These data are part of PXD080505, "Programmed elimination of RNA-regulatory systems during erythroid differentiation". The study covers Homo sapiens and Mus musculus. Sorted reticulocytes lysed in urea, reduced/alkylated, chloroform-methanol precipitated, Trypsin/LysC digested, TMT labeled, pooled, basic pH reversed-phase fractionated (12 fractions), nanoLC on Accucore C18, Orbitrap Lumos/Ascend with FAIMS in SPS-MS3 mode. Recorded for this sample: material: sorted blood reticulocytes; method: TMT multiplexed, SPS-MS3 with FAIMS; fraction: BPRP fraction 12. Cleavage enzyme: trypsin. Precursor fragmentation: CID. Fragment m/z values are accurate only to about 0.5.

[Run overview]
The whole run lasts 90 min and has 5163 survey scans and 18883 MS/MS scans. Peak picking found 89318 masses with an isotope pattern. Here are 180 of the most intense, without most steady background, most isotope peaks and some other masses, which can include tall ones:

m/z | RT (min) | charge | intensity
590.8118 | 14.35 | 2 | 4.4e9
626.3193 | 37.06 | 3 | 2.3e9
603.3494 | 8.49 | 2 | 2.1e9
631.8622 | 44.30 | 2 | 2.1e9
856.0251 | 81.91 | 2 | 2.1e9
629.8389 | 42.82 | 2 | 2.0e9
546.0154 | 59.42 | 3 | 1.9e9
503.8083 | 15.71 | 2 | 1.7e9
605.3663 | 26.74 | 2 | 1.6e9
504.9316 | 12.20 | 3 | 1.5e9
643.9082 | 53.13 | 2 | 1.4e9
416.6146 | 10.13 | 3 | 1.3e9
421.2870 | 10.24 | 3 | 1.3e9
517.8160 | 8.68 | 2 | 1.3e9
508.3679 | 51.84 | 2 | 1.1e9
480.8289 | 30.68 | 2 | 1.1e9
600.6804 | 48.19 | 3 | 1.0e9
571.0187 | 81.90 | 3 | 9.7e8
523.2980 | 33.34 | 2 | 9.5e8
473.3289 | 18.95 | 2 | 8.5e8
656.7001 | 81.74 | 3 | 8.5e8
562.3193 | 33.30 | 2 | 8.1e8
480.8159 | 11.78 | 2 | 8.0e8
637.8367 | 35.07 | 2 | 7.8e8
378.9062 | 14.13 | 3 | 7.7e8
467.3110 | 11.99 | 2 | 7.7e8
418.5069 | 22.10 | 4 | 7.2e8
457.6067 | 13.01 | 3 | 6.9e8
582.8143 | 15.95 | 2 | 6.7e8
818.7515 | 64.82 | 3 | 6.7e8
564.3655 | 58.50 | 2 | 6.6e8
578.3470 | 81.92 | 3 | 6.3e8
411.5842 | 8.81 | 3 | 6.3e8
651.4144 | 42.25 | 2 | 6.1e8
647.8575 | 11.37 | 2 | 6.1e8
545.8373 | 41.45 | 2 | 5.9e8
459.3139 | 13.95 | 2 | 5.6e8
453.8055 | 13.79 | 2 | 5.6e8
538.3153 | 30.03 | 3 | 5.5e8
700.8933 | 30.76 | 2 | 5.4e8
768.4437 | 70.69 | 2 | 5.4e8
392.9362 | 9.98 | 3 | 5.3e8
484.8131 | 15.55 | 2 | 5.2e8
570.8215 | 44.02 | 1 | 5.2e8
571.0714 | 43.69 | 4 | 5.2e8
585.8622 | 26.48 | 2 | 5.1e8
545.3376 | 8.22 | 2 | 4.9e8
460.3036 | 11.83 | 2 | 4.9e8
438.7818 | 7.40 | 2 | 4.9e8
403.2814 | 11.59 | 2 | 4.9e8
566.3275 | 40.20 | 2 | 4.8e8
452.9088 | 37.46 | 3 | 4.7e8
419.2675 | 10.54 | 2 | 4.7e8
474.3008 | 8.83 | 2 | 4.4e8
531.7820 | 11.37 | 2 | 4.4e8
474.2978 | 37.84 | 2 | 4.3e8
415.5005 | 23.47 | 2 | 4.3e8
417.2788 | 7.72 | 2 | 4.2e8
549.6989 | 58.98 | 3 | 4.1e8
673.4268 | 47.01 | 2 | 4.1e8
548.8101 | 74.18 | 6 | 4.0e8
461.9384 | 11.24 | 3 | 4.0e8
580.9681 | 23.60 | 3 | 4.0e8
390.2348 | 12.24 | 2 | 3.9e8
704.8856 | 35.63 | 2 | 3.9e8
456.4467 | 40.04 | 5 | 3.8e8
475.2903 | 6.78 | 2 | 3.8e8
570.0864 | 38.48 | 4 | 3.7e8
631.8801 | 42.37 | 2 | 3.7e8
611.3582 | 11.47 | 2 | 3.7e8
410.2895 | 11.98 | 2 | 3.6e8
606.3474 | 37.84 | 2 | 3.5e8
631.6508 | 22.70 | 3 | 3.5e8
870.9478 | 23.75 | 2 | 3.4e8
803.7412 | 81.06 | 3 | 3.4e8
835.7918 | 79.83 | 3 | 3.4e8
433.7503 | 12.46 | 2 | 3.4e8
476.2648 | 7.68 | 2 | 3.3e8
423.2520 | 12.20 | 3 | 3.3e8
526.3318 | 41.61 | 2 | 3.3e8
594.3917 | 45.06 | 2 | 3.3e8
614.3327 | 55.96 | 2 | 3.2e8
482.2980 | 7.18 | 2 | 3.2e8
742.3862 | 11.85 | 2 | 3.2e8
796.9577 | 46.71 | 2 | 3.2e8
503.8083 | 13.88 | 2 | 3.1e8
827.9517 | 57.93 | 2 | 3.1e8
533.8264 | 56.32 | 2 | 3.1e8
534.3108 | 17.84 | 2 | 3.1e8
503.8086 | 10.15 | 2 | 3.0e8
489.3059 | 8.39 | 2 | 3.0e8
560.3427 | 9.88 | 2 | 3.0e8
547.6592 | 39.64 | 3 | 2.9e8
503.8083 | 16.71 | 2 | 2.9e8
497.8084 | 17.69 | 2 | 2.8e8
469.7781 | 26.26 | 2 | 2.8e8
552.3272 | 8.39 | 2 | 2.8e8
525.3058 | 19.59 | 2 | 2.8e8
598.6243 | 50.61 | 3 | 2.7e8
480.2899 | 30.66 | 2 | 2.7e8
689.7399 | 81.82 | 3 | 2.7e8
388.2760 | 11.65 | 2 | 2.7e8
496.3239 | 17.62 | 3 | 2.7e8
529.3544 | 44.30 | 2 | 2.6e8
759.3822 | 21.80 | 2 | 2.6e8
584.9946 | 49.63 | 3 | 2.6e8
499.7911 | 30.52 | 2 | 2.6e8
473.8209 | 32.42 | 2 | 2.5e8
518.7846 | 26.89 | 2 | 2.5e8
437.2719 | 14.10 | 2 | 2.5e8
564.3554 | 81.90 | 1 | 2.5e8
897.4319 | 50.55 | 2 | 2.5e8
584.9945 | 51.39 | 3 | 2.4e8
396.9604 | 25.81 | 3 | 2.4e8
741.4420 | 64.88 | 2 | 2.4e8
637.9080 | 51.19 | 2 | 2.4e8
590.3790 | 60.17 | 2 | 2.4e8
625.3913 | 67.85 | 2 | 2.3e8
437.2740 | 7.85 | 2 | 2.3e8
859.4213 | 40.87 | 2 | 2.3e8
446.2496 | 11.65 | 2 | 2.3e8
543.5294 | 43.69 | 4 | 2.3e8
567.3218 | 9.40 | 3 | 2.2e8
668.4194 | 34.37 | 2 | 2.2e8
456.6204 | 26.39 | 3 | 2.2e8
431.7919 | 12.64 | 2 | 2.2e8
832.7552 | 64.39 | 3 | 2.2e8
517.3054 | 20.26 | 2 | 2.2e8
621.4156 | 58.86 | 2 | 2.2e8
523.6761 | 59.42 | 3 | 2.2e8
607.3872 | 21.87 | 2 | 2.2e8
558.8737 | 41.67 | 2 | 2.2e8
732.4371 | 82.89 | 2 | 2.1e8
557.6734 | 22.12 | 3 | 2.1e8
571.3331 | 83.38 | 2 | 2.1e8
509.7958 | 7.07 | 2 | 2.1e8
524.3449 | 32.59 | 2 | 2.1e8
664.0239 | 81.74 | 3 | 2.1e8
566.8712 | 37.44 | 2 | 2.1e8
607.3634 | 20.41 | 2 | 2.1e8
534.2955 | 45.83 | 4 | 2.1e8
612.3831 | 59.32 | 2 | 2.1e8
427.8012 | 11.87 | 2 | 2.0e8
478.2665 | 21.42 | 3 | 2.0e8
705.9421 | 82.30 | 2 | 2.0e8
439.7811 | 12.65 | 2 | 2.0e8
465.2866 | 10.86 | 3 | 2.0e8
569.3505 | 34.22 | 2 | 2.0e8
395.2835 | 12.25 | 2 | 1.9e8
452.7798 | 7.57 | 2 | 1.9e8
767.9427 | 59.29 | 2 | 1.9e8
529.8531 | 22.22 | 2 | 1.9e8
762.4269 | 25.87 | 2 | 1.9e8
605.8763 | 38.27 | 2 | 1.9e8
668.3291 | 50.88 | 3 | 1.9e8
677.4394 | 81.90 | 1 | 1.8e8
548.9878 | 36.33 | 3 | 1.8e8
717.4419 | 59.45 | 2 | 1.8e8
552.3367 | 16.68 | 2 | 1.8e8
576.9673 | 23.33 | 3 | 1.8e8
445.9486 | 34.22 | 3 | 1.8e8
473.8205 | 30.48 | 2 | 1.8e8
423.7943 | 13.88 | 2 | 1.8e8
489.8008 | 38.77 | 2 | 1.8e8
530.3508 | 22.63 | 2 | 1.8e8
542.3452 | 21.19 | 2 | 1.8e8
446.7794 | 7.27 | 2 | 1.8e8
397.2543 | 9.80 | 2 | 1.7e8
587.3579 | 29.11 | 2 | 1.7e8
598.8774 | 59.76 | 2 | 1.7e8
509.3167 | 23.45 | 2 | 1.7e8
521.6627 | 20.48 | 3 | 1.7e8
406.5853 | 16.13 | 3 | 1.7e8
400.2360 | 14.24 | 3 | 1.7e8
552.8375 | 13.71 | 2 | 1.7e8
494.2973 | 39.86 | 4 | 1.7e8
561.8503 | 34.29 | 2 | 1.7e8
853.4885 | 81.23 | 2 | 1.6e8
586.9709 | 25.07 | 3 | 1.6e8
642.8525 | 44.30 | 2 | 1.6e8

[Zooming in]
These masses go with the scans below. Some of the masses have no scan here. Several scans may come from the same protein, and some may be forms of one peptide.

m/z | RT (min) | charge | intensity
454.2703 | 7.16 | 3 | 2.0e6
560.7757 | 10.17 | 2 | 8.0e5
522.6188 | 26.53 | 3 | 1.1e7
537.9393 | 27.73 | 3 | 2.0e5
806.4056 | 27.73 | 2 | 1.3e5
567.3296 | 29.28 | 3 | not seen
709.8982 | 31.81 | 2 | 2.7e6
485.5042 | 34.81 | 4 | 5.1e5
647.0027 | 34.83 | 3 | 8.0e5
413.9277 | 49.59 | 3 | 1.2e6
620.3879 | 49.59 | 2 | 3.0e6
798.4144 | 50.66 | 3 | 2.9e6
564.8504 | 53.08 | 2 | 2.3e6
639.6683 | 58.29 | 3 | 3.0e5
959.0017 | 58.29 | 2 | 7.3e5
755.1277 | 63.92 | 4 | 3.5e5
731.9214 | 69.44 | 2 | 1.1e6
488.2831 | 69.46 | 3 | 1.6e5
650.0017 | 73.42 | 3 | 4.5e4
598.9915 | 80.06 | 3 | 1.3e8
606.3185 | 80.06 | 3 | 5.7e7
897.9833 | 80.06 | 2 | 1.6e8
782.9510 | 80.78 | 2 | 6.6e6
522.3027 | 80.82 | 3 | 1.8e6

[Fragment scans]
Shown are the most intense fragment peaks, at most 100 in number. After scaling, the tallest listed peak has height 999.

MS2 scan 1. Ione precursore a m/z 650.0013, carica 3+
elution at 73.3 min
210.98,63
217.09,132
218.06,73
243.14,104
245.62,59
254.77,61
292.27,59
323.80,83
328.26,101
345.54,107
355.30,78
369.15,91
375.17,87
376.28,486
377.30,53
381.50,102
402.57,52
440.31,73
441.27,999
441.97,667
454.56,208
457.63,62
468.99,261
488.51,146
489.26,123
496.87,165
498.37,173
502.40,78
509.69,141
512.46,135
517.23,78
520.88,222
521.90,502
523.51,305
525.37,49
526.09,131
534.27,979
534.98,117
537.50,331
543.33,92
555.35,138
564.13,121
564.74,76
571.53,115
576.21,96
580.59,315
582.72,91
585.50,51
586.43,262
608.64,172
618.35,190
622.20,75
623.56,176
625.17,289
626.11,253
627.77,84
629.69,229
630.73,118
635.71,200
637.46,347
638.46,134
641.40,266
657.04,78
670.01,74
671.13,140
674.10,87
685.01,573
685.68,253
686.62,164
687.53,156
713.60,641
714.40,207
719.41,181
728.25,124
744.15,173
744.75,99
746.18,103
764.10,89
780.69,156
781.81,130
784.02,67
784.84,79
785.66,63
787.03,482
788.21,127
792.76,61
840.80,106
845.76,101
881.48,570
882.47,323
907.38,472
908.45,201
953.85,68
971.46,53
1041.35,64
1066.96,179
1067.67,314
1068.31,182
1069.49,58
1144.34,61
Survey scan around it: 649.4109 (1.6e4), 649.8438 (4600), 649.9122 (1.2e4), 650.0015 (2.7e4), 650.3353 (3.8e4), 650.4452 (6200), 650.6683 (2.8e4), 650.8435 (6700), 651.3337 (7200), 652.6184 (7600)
Proposed peptide: (tmt)-M(ox)MLSAQC(cam)PFGGFK(tmt) [likely]; or (tmt)-MM(ox)LSAQC(cam)PFGGFK(tmt) [unlikely]
The peaks do not settle the modification site.
Fragments explained for the leading candidate: 376.28: y1, 441.27: y6^2, 454.56: b6^2, 523.51: y2, 525.37: b7-H2O^2, 534.27: b7^2, 580.59: y3, 585.50: y8^2, 637.46: y4, 638.46: y4+i, 685.01: b10^2, 713.60: b11^2, 881.48: y6, 882.47: y6+i, 907.38: b6, 908.45: b6+i, 1067.67: b7

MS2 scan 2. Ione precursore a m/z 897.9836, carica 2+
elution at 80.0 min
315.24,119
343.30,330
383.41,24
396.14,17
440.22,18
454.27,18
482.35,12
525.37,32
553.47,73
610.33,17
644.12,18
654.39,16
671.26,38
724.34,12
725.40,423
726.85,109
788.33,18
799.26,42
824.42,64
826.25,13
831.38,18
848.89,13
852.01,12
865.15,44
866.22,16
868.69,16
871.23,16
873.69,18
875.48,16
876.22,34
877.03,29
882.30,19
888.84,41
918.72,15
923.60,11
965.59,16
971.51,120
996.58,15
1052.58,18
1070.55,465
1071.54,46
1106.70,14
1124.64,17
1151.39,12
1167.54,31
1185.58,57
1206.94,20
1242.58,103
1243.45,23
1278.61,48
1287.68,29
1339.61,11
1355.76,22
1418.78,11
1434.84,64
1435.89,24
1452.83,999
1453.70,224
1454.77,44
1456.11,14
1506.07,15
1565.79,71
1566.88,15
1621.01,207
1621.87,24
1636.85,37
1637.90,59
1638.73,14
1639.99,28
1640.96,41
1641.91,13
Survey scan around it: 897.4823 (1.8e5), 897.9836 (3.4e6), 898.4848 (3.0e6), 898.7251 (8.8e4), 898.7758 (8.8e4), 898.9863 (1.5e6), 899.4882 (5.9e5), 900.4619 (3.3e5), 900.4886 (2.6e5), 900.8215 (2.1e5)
Proposed peptide: (tmt)-LPIGDVATQYFADR [confident]
Peaks accounted for: 315.24: a1, 343.30: b1, 525.37: a3, 553.47: b3, 671.26: y5, 725.40: b5, 726.85: y13^2, 799.26: y6, 824.42: b6, 971.51: y8, 996.58: b8, 1070.55: y9, 1071.54: y9+i, 1124.64: b9, 1167.54: y10-H2O, 1185.58: y10, 1242.58: y11, 1243.45: y11+i, 1287.68: b10, 1355.76: y12, 1434.84: b11, 1435.89: b11+i, 1452.83: y13, 1453.70: y13+i, 1621.01: b13, 1621.87: b13+i

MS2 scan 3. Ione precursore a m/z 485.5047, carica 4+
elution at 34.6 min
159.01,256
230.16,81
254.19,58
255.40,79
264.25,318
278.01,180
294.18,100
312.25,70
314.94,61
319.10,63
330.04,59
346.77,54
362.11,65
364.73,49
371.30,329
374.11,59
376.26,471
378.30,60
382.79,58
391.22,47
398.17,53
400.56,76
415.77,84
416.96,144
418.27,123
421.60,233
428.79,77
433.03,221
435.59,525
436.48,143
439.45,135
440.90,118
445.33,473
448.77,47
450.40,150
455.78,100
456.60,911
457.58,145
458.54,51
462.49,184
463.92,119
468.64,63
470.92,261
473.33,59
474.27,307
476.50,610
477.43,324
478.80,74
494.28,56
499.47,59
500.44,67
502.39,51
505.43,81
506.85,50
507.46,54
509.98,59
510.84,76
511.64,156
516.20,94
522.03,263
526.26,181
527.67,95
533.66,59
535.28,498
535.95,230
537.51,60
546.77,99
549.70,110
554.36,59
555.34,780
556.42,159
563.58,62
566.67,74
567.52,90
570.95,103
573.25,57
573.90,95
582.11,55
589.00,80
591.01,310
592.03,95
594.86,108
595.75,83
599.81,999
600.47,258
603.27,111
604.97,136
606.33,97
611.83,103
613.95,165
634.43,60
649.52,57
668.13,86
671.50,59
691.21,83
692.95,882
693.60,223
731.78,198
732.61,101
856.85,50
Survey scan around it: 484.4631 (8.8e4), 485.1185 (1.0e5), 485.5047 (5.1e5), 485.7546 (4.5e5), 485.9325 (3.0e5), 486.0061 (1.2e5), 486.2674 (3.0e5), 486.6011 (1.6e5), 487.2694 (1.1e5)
Proposed peptide: (tmt)-TSHWEEAIQETK(tmt) and a sodium ion in place of a proton (+21.982 Da), position not fixed by the fragments [probable]
Peaks accounted for: 159.01: W immonium, 371.30: b4^2, 376.26: y1, 418.27: b2, 435.59: b5^2 or y5^2, 470.92: y6^2, 500.44: b6^2, 535.28: y7^2, 555.34: b3, 556.42: b3+i, 599.81: y8^2, 692.95: y9^2, 731.78: b10^2

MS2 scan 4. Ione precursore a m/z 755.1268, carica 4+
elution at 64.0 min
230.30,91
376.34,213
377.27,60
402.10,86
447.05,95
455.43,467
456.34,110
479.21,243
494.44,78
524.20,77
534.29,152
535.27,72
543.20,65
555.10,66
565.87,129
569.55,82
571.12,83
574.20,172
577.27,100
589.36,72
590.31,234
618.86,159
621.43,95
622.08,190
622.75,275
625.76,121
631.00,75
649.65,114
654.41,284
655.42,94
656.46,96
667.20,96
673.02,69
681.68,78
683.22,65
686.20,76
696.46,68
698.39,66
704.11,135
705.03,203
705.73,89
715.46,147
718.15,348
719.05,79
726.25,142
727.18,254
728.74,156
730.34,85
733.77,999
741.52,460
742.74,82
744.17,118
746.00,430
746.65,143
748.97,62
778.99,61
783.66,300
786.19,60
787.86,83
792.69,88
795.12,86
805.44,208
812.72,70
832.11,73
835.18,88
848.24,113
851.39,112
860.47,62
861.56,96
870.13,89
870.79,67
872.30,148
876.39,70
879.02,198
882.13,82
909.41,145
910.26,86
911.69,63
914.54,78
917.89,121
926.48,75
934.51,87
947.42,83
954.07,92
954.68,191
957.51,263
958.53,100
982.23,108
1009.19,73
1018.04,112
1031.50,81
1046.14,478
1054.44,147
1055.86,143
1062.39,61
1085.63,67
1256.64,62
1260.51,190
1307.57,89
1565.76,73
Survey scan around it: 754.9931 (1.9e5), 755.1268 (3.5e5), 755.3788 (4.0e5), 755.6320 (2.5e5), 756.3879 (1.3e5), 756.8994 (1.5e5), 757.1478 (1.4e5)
Proposed peptide: (tmt)-TIDC(cam)DVITLM(ox)GTPSGTAEPYDGTK(tmt) via the M+1 peak [probable]
Peaks accounted for: 376.34: y1, 377.27: y1+i, 455.43: y6^2, 534.29: y3, 535.27: y3+i, 726.25: y12^2, 783.66: b12^2, 805.44: y14^2, 832.11: b13^2, 879.02: y15^2, 909.41: y6, 910.26: y6+i, 926.48: y16-H2O^2, 954.68: b16^2, 1054.44: b18^2, 1260.51: b9, 1565.76: b12

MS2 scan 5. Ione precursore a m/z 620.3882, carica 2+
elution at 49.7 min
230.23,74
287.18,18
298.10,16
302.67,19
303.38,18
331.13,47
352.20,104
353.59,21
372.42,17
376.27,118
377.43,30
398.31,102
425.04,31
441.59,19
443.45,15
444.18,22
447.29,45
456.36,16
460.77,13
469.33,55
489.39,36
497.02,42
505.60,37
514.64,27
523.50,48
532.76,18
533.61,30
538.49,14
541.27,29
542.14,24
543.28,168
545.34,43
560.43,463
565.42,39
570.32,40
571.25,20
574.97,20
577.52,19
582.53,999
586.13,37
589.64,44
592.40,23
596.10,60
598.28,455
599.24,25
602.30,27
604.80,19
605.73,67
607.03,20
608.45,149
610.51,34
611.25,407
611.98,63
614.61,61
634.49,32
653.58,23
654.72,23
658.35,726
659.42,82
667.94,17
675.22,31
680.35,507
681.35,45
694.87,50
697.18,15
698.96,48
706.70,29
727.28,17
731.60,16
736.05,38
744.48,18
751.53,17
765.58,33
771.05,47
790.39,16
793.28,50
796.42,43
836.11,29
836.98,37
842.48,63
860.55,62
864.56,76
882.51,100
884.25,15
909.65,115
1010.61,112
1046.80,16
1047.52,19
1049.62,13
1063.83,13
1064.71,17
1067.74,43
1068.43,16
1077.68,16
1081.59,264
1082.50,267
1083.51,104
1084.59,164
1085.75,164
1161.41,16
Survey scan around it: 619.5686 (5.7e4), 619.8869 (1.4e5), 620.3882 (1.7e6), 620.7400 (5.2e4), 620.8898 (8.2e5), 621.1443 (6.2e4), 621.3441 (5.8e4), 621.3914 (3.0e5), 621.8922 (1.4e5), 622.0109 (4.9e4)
Proposed peptide: (tmt)-TLVDIAK(tmt) + a sodium ion in place of a proton (+21.982 Da) (site open) [probable]
Peaks accounted for: 376.27: y1, 377.43: y1+i, 447.29: y2, 543.28: b3, 560.43: y3, 611.25: parent-H2O^2, 680.35: b4, 681.35: b4+i, 796.42: y5, 864.56: b6, 909.65: y6

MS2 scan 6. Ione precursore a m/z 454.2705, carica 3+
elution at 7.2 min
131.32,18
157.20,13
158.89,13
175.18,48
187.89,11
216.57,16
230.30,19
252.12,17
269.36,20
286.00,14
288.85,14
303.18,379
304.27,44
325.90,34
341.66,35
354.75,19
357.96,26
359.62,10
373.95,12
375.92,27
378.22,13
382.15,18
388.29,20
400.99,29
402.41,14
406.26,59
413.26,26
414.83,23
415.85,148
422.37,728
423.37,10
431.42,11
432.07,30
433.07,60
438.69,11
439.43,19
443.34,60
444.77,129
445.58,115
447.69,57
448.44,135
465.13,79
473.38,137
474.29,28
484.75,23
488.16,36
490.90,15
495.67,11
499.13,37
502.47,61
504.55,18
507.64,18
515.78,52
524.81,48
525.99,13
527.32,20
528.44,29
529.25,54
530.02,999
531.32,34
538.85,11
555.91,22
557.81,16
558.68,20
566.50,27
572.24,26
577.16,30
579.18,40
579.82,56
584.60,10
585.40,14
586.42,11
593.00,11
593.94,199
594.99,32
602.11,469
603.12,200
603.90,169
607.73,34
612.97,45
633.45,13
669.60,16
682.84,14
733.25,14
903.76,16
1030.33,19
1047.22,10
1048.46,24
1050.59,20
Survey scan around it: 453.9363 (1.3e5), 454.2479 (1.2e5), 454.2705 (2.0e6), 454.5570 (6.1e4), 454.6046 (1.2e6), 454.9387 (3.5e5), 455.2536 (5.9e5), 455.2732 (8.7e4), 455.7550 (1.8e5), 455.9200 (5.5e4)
Proposed peptide: (tmt)-QDK(tmt)VEQR [confident]
Peaks accounted for: 175.18: y1, 303.18: y2, 415.85: b3^2, 444.77: y5^2, 448.44: parent-H2O^3, 473.38: b2, 474.29: b2+i, 502.47: y6^2, 530.02: b5^2, 531.32: y4, 593.94: b6^2

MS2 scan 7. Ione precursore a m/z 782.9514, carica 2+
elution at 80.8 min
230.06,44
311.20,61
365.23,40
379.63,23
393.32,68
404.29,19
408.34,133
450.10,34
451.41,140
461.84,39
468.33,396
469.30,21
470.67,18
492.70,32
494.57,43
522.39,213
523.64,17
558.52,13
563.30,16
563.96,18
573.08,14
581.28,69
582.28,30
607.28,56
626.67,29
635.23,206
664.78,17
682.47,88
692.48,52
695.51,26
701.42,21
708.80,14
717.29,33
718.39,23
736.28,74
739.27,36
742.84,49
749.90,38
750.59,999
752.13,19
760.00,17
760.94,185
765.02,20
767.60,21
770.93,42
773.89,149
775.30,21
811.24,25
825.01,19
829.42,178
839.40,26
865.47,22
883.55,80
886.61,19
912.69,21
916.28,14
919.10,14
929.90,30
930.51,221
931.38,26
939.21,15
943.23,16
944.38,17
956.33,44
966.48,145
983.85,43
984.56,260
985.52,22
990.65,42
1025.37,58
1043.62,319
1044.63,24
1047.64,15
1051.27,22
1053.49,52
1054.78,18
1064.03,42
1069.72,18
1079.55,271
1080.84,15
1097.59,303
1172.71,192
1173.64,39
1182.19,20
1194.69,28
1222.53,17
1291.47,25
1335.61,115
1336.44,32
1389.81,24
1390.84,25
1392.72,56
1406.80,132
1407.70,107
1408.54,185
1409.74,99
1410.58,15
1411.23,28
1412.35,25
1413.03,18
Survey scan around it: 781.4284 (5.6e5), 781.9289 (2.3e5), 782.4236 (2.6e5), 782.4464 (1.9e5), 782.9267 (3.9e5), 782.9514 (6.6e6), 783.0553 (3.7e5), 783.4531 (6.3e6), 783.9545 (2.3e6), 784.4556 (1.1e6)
Proposed peptide: (tmt)-YEITFTLPPVR [confident]
Peaks accounted for: 365.23: a1, 393.32: b1, 468.33: y4, 469.30: y4+i, 522.39: b2 or y9^2, 581.28: y5, 582.28: y5+i, 607.28: a3, 635.23: b3, 682.47: y6, 736.28: b4, 773.89: parent-H2O^2, 829.42: y7, 865.47: b5-H2O, 883.55: b5, 930.51: y8, 931.38: y8+i, 966.48: b6-H2O, 984.56: b6, 985.52: b6+i, 1043.62: y9, 1044.63: y9+i, 1079.55: b7-H2O, 1097.59: b7, 1172.71: y10, 1173.64: y10+i, 1194.69: b8, 1390.84: b10

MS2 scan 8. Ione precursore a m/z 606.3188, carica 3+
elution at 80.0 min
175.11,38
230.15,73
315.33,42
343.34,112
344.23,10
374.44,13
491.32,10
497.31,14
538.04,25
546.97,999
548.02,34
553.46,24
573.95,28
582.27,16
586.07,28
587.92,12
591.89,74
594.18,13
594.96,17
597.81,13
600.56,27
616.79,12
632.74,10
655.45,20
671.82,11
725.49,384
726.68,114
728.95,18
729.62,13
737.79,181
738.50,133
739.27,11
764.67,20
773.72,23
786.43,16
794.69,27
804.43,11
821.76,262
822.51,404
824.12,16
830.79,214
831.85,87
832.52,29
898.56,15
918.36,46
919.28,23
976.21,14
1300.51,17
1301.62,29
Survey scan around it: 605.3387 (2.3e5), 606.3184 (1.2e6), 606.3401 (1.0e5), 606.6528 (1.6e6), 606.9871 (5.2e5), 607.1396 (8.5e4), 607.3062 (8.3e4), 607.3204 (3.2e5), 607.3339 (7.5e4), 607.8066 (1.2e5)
Proposed peptide: not identified

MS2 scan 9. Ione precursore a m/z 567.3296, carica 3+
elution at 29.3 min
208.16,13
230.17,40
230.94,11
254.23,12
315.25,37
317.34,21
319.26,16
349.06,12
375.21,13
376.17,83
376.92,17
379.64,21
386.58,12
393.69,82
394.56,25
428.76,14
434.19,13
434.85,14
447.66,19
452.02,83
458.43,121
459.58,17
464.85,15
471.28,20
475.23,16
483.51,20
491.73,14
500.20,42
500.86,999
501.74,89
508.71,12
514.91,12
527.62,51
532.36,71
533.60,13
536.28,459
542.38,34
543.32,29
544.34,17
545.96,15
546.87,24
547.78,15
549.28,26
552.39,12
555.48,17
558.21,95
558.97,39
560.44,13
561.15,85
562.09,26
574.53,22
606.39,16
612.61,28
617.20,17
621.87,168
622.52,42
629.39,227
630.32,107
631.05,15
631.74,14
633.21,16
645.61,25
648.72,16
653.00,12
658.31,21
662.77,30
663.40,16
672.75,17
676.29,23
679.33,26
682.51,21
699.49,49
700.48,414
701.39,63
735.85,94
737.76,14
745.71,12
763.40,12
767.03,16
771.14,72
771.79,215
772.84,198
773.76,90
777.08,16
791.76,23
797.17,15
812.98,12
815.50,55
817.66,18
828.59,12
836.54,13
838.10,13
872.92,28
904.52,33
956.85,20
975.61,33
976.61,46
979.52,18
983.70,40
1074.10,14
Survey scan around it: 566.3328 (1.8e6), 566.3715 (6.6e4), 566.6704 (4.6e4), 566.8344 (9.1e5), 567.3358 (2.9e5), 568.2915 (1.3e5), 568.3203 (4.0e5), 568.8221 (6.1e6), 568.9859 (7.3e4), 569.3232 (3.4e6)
Proposed peptide: (tmt)-IDGDRVDAPGVK(tmt) [confident]
Peaks accounted for: 376.17: y1, 393.69: b5^2, 500.86: b7^2, 532.36: y3, 536.28: b8^2 or y8^2, 621.87: y10^2, 629.39: y4, 662.77: b11^2, 679.33: y11^2, 682.51: y5-H2O, 700.48: y5, 701.39: y5+i, 815.50: y6

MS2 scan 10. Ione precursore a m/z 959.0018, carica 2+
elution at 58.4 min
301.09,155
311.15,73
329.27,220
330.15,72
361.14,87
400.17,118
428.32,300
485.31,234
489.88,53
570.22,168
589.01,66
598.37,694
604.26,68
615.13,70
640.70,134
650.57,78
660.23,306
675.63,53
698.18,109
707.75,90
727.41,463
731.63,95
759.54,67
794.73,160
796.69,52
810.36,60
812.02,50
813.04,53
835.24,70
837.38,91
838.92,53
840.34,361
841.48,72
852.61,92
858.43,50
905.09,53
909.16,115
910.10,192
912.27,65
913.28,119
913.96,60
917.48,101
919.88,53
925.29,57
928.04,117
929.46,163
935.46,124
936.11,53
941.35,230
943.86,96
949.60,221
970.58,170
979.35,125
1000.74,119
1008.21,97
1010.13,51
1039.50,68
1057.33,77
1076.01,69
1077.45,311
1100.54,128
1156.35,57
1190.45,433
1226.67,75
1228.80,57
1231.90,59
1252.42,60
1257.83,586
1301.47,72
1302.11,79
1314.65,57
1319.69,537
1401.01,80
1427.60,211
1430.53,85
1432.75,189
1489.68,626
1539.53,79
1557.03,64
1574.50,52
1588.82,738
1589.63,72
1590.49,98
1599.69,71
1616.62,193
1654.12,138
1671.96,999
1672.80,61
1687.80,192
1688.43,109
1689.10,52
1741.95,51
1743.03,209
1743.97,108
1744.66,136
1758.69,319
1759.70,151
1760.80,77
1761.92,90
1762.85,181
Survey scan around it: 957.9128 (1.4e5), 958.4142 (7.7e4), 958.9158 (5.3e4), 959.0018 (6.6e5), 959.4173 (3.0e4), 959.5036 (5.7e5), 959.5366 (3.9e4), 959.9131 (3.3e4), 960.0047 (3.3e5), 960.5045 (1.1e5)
Proposed peptide: (tmt)-VVGIELC(cam)QEAVEDAR [confident]
Peaks accounted for: 301.09: a1, 329.27: b1, 361.14: y3, 400.17: a2, 428.32: b2, 485.31: b3, 598.37: b4, 660.23: y6, 727.41: b5, 794.73: y14^2, 840.34: b6, 841.48: b6+i, 917.48: y8, 1000.74: b7, 1077.45: y9, 1190.45: y10, 1257.83: b9, 1301.47: y11-H2O, 1319.69: y11, 1427.60: b11, 1432.75: y12, 1489.68: y13, 1588.82: y14, 1589.63: y14+i, 1671.96: b13, 1672.80: b13+i, 1743.03: b14, 1743.97: b14+i

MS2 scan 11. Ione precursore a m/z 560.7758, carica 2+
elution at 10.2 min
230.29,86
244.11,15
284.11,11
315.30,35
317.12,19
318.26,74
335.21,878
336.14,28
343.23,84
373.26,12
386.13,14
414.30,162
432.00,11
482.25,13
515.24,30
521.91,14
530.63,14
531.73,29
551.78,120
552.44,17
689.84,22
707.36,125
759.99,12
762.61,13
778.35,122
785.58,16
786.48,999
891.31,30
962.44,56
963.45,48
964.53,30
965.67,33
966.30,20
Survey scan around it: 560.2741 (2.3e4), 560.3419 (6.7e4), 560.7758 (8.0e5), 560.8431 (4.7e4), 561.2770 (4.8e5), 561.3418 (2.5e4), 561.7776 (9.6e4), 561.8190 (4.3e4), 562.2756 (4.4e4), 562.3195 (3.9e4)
Proposed peptide: (tmt)-IAPC(cam)DC(cam)R [probable]
Peaks accounted for: 315.30: a1, 318.26: y2-NH3, 335.21: y2, 343.23: b1, 414.30: b2, 551.78: parent-H2O^2, 707.36: y5, 778.35: y6, 786.48: b5

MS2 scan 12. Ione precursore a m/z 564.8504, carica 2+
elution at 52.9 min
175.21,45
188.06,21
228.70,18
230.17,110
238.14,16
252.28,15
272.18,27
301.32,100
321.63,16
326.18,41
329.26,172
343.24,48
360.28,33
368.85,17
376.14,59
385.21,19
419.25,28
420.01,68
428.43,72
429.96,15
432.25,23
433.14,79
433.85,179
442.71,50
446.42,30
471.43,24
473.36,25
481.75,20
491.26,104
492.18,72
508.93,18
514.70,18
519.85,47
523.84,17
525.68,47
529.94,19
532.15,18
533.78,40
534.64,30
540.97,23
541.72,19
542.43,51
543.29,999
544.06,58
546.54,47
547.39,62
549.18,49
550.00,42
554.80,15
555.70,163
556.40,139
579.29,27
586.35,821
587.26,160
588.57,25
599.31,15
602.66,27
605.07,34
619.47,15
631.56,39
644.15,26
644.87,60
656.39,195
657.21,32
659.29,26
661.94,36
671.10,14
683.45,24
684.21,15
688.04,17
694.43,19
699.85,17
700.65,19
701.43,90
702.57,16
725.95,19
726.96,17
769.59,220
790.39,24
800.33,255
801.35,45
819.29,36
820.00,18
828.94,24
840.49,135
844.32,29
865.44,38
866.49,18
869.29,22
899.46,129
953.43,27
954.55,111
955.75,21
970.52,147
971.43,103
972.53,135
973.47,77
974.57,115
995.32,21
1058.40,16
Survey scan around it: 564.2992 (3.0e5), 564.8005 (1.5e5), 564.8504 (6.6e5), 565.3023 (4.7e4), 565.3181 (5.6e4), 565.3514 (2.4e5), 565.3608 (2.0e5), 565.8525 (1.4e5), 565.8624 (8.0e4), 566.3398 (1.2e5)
Proposed peptide: (tmt)-VVDLLANR [confident]
Peaks accounted for: 175.21: y1, 272.18: y2-NH3, 301.32: a1, 329.26: b1, 343.24: y3-NH3, 360.28: y3, 428.43: b2, 473.36: y4, 543.29: b3, 555.70: parent-H2O^2, 586.35: y5, 587.26: y5+i, 656.39: b4, 657.21: b4+i, 683.45: y6-H2O, 701.43: y6, 702.57: y6+i, 769.59: b5, 800.33: y7, 801.35: y7+i, 840.49: b6, 954.55: b7, 955.75: b7+i

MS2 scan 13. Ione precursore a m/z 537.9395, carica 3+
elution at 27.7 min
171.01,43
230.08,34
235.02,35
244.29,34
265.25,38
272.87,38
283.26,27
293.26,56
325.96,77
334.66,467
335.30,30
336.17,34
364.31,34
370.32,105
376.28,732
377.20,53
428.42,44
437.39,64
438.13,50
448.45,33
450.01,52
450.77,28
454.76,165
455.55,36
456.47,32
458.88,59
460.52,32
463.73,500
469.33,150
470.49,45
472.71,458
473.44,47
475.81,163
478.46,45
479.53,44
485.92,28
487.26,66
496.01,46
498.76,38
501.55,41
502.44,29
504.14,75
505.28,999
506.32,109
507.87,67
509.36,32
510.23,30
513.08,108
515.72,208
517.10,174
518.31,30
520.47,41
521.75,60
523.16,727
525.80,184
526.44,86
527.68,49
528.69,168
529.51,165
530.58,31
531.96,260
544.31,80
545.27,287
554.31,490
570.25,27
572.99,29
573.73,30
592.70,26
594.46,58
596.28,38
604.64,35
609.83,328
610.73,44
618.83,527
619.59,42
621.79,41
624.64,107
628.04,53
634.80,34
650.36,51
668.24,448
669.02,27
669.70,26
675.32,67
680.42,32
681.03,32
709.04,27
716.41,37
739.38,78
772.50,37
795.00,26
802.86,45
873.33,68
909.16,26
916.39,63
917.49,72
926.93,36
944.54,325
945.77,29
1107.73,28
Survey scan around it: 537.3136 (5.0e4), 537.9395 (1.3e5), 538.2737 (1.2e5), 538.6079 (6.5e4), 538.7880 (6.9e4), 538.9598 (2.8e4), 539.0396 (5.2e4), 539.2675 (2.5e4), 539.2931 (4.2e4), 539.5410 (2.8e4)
Proposed peptide: TMHFGTPTAYEK(tmt) [confident]
Peaks accounted for: 334.66: y3^2, 370.32: b3 or y4^2, 376.28: y1, 377.20: y1+i, 454.76: y10-H2O^3, 463.73: b9-H2O^2, 469.33: y6^2, 472.71: b9^2, 505.28: y2, 506.32: y2+i, 517.10: b4, 531.96: parent-H2O^3, 545.27: b10-H2O^2, 554.31: b10^2, 609.83: b11-H2O^2, 618.83: b11^2, 668.24: y3, 675.32: b6, 739.38: y4, 873.33: b8, 944.54: b9

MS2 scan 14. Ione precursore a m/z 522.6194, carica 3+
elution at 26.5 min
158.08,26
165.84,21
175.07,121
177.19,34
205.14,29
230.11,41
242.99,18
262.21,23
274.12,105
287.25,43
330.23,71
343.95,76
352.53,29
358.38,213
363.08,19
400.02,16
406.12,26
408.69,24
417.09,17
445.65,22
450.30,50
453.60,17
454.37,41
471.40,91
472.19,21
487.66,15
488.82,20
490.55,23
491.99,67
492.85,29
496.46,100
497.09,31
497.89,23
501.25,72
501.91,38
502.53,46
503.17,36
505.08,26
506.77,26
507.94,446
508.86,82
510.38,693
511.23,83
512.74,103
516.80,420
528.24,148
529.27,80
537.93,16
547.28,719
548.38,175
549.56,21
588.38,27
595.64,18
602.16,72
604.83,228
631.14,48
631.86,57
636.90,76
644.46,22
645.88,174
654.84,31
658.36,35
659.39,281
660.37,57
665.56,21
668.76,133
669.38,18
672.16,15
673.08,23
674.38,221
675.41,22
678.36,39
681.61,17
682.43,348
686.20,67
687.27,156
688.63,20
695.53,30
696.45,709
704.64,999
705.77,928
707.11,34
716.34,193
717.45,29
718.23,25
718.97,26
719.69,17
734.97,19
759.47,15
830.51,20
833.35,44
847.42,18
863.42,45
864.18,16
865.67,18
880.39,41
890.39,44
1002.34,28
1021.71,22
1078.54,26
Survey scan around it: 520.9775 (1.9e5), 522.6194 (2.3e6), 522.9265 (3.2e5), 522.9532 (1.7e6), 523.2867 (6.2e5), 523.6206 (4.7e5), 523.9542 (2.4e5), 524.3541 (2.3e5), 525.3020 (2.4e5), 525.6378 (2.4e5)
Proposed peptide: (tmt)-QIGMGFRPSSTR [confident]
Peaks accounted for: 175.07: y1, 274.12: y5^2, 358.38: b1, 450.30: y4, 471.40: b2, 510.38: b7^2, 516.80: parent-H2O^3, 528.24: b3, 547.28: y5, 604.83: y11^2, 645.88: b10^2, 659.39: b4, 660.37: b4+i, 687.27: b11-H2O^2, 696.45: b11^2, 716.34: b5, 717.45: b5+i, 863.42: b6

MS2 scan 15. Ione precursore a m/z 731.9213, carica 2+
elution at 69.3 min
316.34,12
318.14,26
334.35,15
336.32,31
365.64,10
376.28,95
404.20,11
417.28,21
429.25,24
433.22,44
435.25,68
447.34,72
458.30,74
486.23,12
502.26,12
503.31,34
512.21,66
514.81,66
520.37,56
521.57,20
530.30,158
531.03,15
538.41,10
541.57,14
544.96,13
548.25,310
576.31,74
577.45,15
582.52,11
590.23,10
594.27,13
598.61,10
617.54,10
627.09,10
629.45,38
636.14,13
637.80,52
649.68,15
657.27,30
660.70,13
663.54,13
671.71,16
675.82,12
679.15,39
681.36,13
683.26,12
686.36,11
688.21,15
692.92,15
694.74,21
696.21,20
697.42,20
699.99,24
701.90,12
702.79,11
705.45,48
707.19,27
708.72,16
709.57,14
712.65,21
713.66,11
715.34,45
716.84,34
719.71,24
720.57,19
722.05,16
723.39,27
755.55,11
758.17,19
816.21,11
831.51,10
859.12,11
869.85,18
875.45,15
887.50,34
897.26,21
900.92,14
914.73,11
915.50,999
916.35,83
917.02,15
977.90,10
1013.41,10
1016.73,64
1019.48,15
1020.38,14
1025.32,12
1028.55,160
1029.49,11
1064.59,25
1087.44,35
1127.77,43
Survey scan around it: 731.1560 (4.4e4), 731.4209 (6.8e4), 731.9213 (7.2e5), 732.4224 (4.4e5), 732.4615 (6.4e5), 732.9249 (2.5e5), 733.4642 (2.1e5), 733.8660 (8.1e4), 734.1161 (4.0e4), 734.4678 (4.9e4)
Proposed peptide: TSFVLPLEEAK(tmt) [confident]
Peaks accounted for: 318.14: b3-H2O, 376.28: y1, 417.28: b4-H2O, 429.25: y2-H2O, 435.25: b4, 447.34: y2, 458.30: y6^2, 514.81: y7^2, 520.37: a5, 530.30: b5-H2O, 548.25: b5, 576.31: y3, 577.45: y3+i, 705.45: y4, 887.50: b8, 915.50: y6, 916.35: y6+i, 1028.55: y7, 1029.49: y7+i, 1087.44: b10, 1127.77: y8

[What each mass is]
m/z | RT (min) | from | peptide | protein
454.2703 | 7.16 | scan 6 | (tmt)-QDK(tmt)VEQR | Cct7
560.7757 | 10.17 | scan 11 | (tmt)-IAPC(cam)DC(cam)R | Xpnpep1
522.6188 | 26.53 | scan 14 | (tmt)-QIGMGFRPSSTR | Fxr1
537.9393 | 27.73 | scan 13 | TMHFGTPTAYEK(tmt) | Xpnpep1
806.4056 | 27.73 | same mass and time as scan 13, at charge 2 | TMHFGTPTAYEK(tmt) | Xpnpep1
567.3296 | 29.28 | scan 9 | (tmt)-IDGDRVDAPGVK(tmt) | Xpnpep1
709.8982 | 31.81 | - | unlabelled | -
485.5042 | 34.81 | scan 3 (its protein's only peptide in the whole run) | (tmt)-TSHWEEAIQETK(tmt), carrying a sodium ion in place of a proton (+21.982 Da) at an undetermined site | Nanp (rests on one peptide)
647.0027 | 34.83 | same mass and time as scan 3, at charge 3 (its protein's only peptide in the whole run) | (tmt)-TSHWEEAIQETK(tmt) with a sodium ion in place of a proton (+21.982 Da); the site is not settled | Nanp (rests on one peptide)
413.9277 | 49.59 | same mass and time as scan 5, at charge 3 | (tmt)-TLVDIAK(tmt) plus a sodium ion in place of a proton (+21.982 Da), site not determined | Cct7 (or a close relative)
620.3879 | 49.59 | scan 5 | (tmt)-TLVDIAK(tmt) plus a sodium ion in place of a proton (+21.982 Da), site not determined | Cct7 (or a close relative)
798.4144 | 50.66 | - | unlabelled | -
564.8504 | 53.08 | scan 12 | (tmt)-VVDLLANR | Arhgap21
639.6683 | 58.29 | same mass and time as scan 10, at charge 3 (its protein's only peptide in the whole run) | (tmt)-VVGIELC(cam)QEAVEDAR | Trmt2a (rests on one peptide)
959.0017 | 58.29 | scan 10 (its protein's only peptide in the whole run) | (tmt)-VVGIELC(cam)QEAVEDAR | Trmt2a (rests on one peptide)
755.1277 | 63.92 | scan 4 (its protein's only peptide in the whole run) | (tmt)-TIDC(cam)DVITLM(ox)GTPSGTAEPYDGTK(tmt) via the M+1 peak | Bsdc1 (rests on one peptide)
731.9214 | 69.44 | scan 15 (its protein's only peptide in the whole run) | TSFVLPLEEAK(tmt) | Rsad2 (rests on one peptide)
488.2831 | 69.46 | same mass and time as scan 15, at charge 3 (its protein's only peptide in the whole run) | TSFVLPLEEAK(tmt) | Rsad2 (rests on one peptide)
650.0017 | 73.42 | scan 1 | (tmt)-M(ox)MLSAQC(cam)PFGGFK(tmt) (site uncertain) | Aldh1a1
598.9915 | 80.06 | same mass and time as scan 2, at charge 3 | (tmt)-LPIGDVATQYFADR | Cct7
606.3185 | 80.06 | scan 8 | unlabelled | -
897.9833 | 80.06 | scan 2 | (tmt)-LPIGDVATQYFADR | Cct7
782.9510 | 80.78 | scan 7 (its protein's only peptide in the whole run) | (tmt)-YEITFTLPPVR | Adissp (rests on one peptide)
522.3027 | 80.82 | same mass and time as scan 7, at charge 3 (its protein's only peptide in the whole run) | (tmt)-YEITFTLPPVR | Adissp (rests on one peptide)

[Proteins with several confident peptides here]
- Scans 2, 5 and 6: 3 peptides of T-complex protein 1 subunit eta (Cct7, P80313). These scans cover residues 78-84, 146-152 and 293-306 of its 544 residues. 1 of the peptides could also come from a close relative.
- Scans 9, 11 and 13: 3 peptides of Xaa-Pro aminopeptidase 1 (Xpnpep1, Q6P1B1). These scans cover residues 43-49, 237-248 and 430-441 of its 623 residues.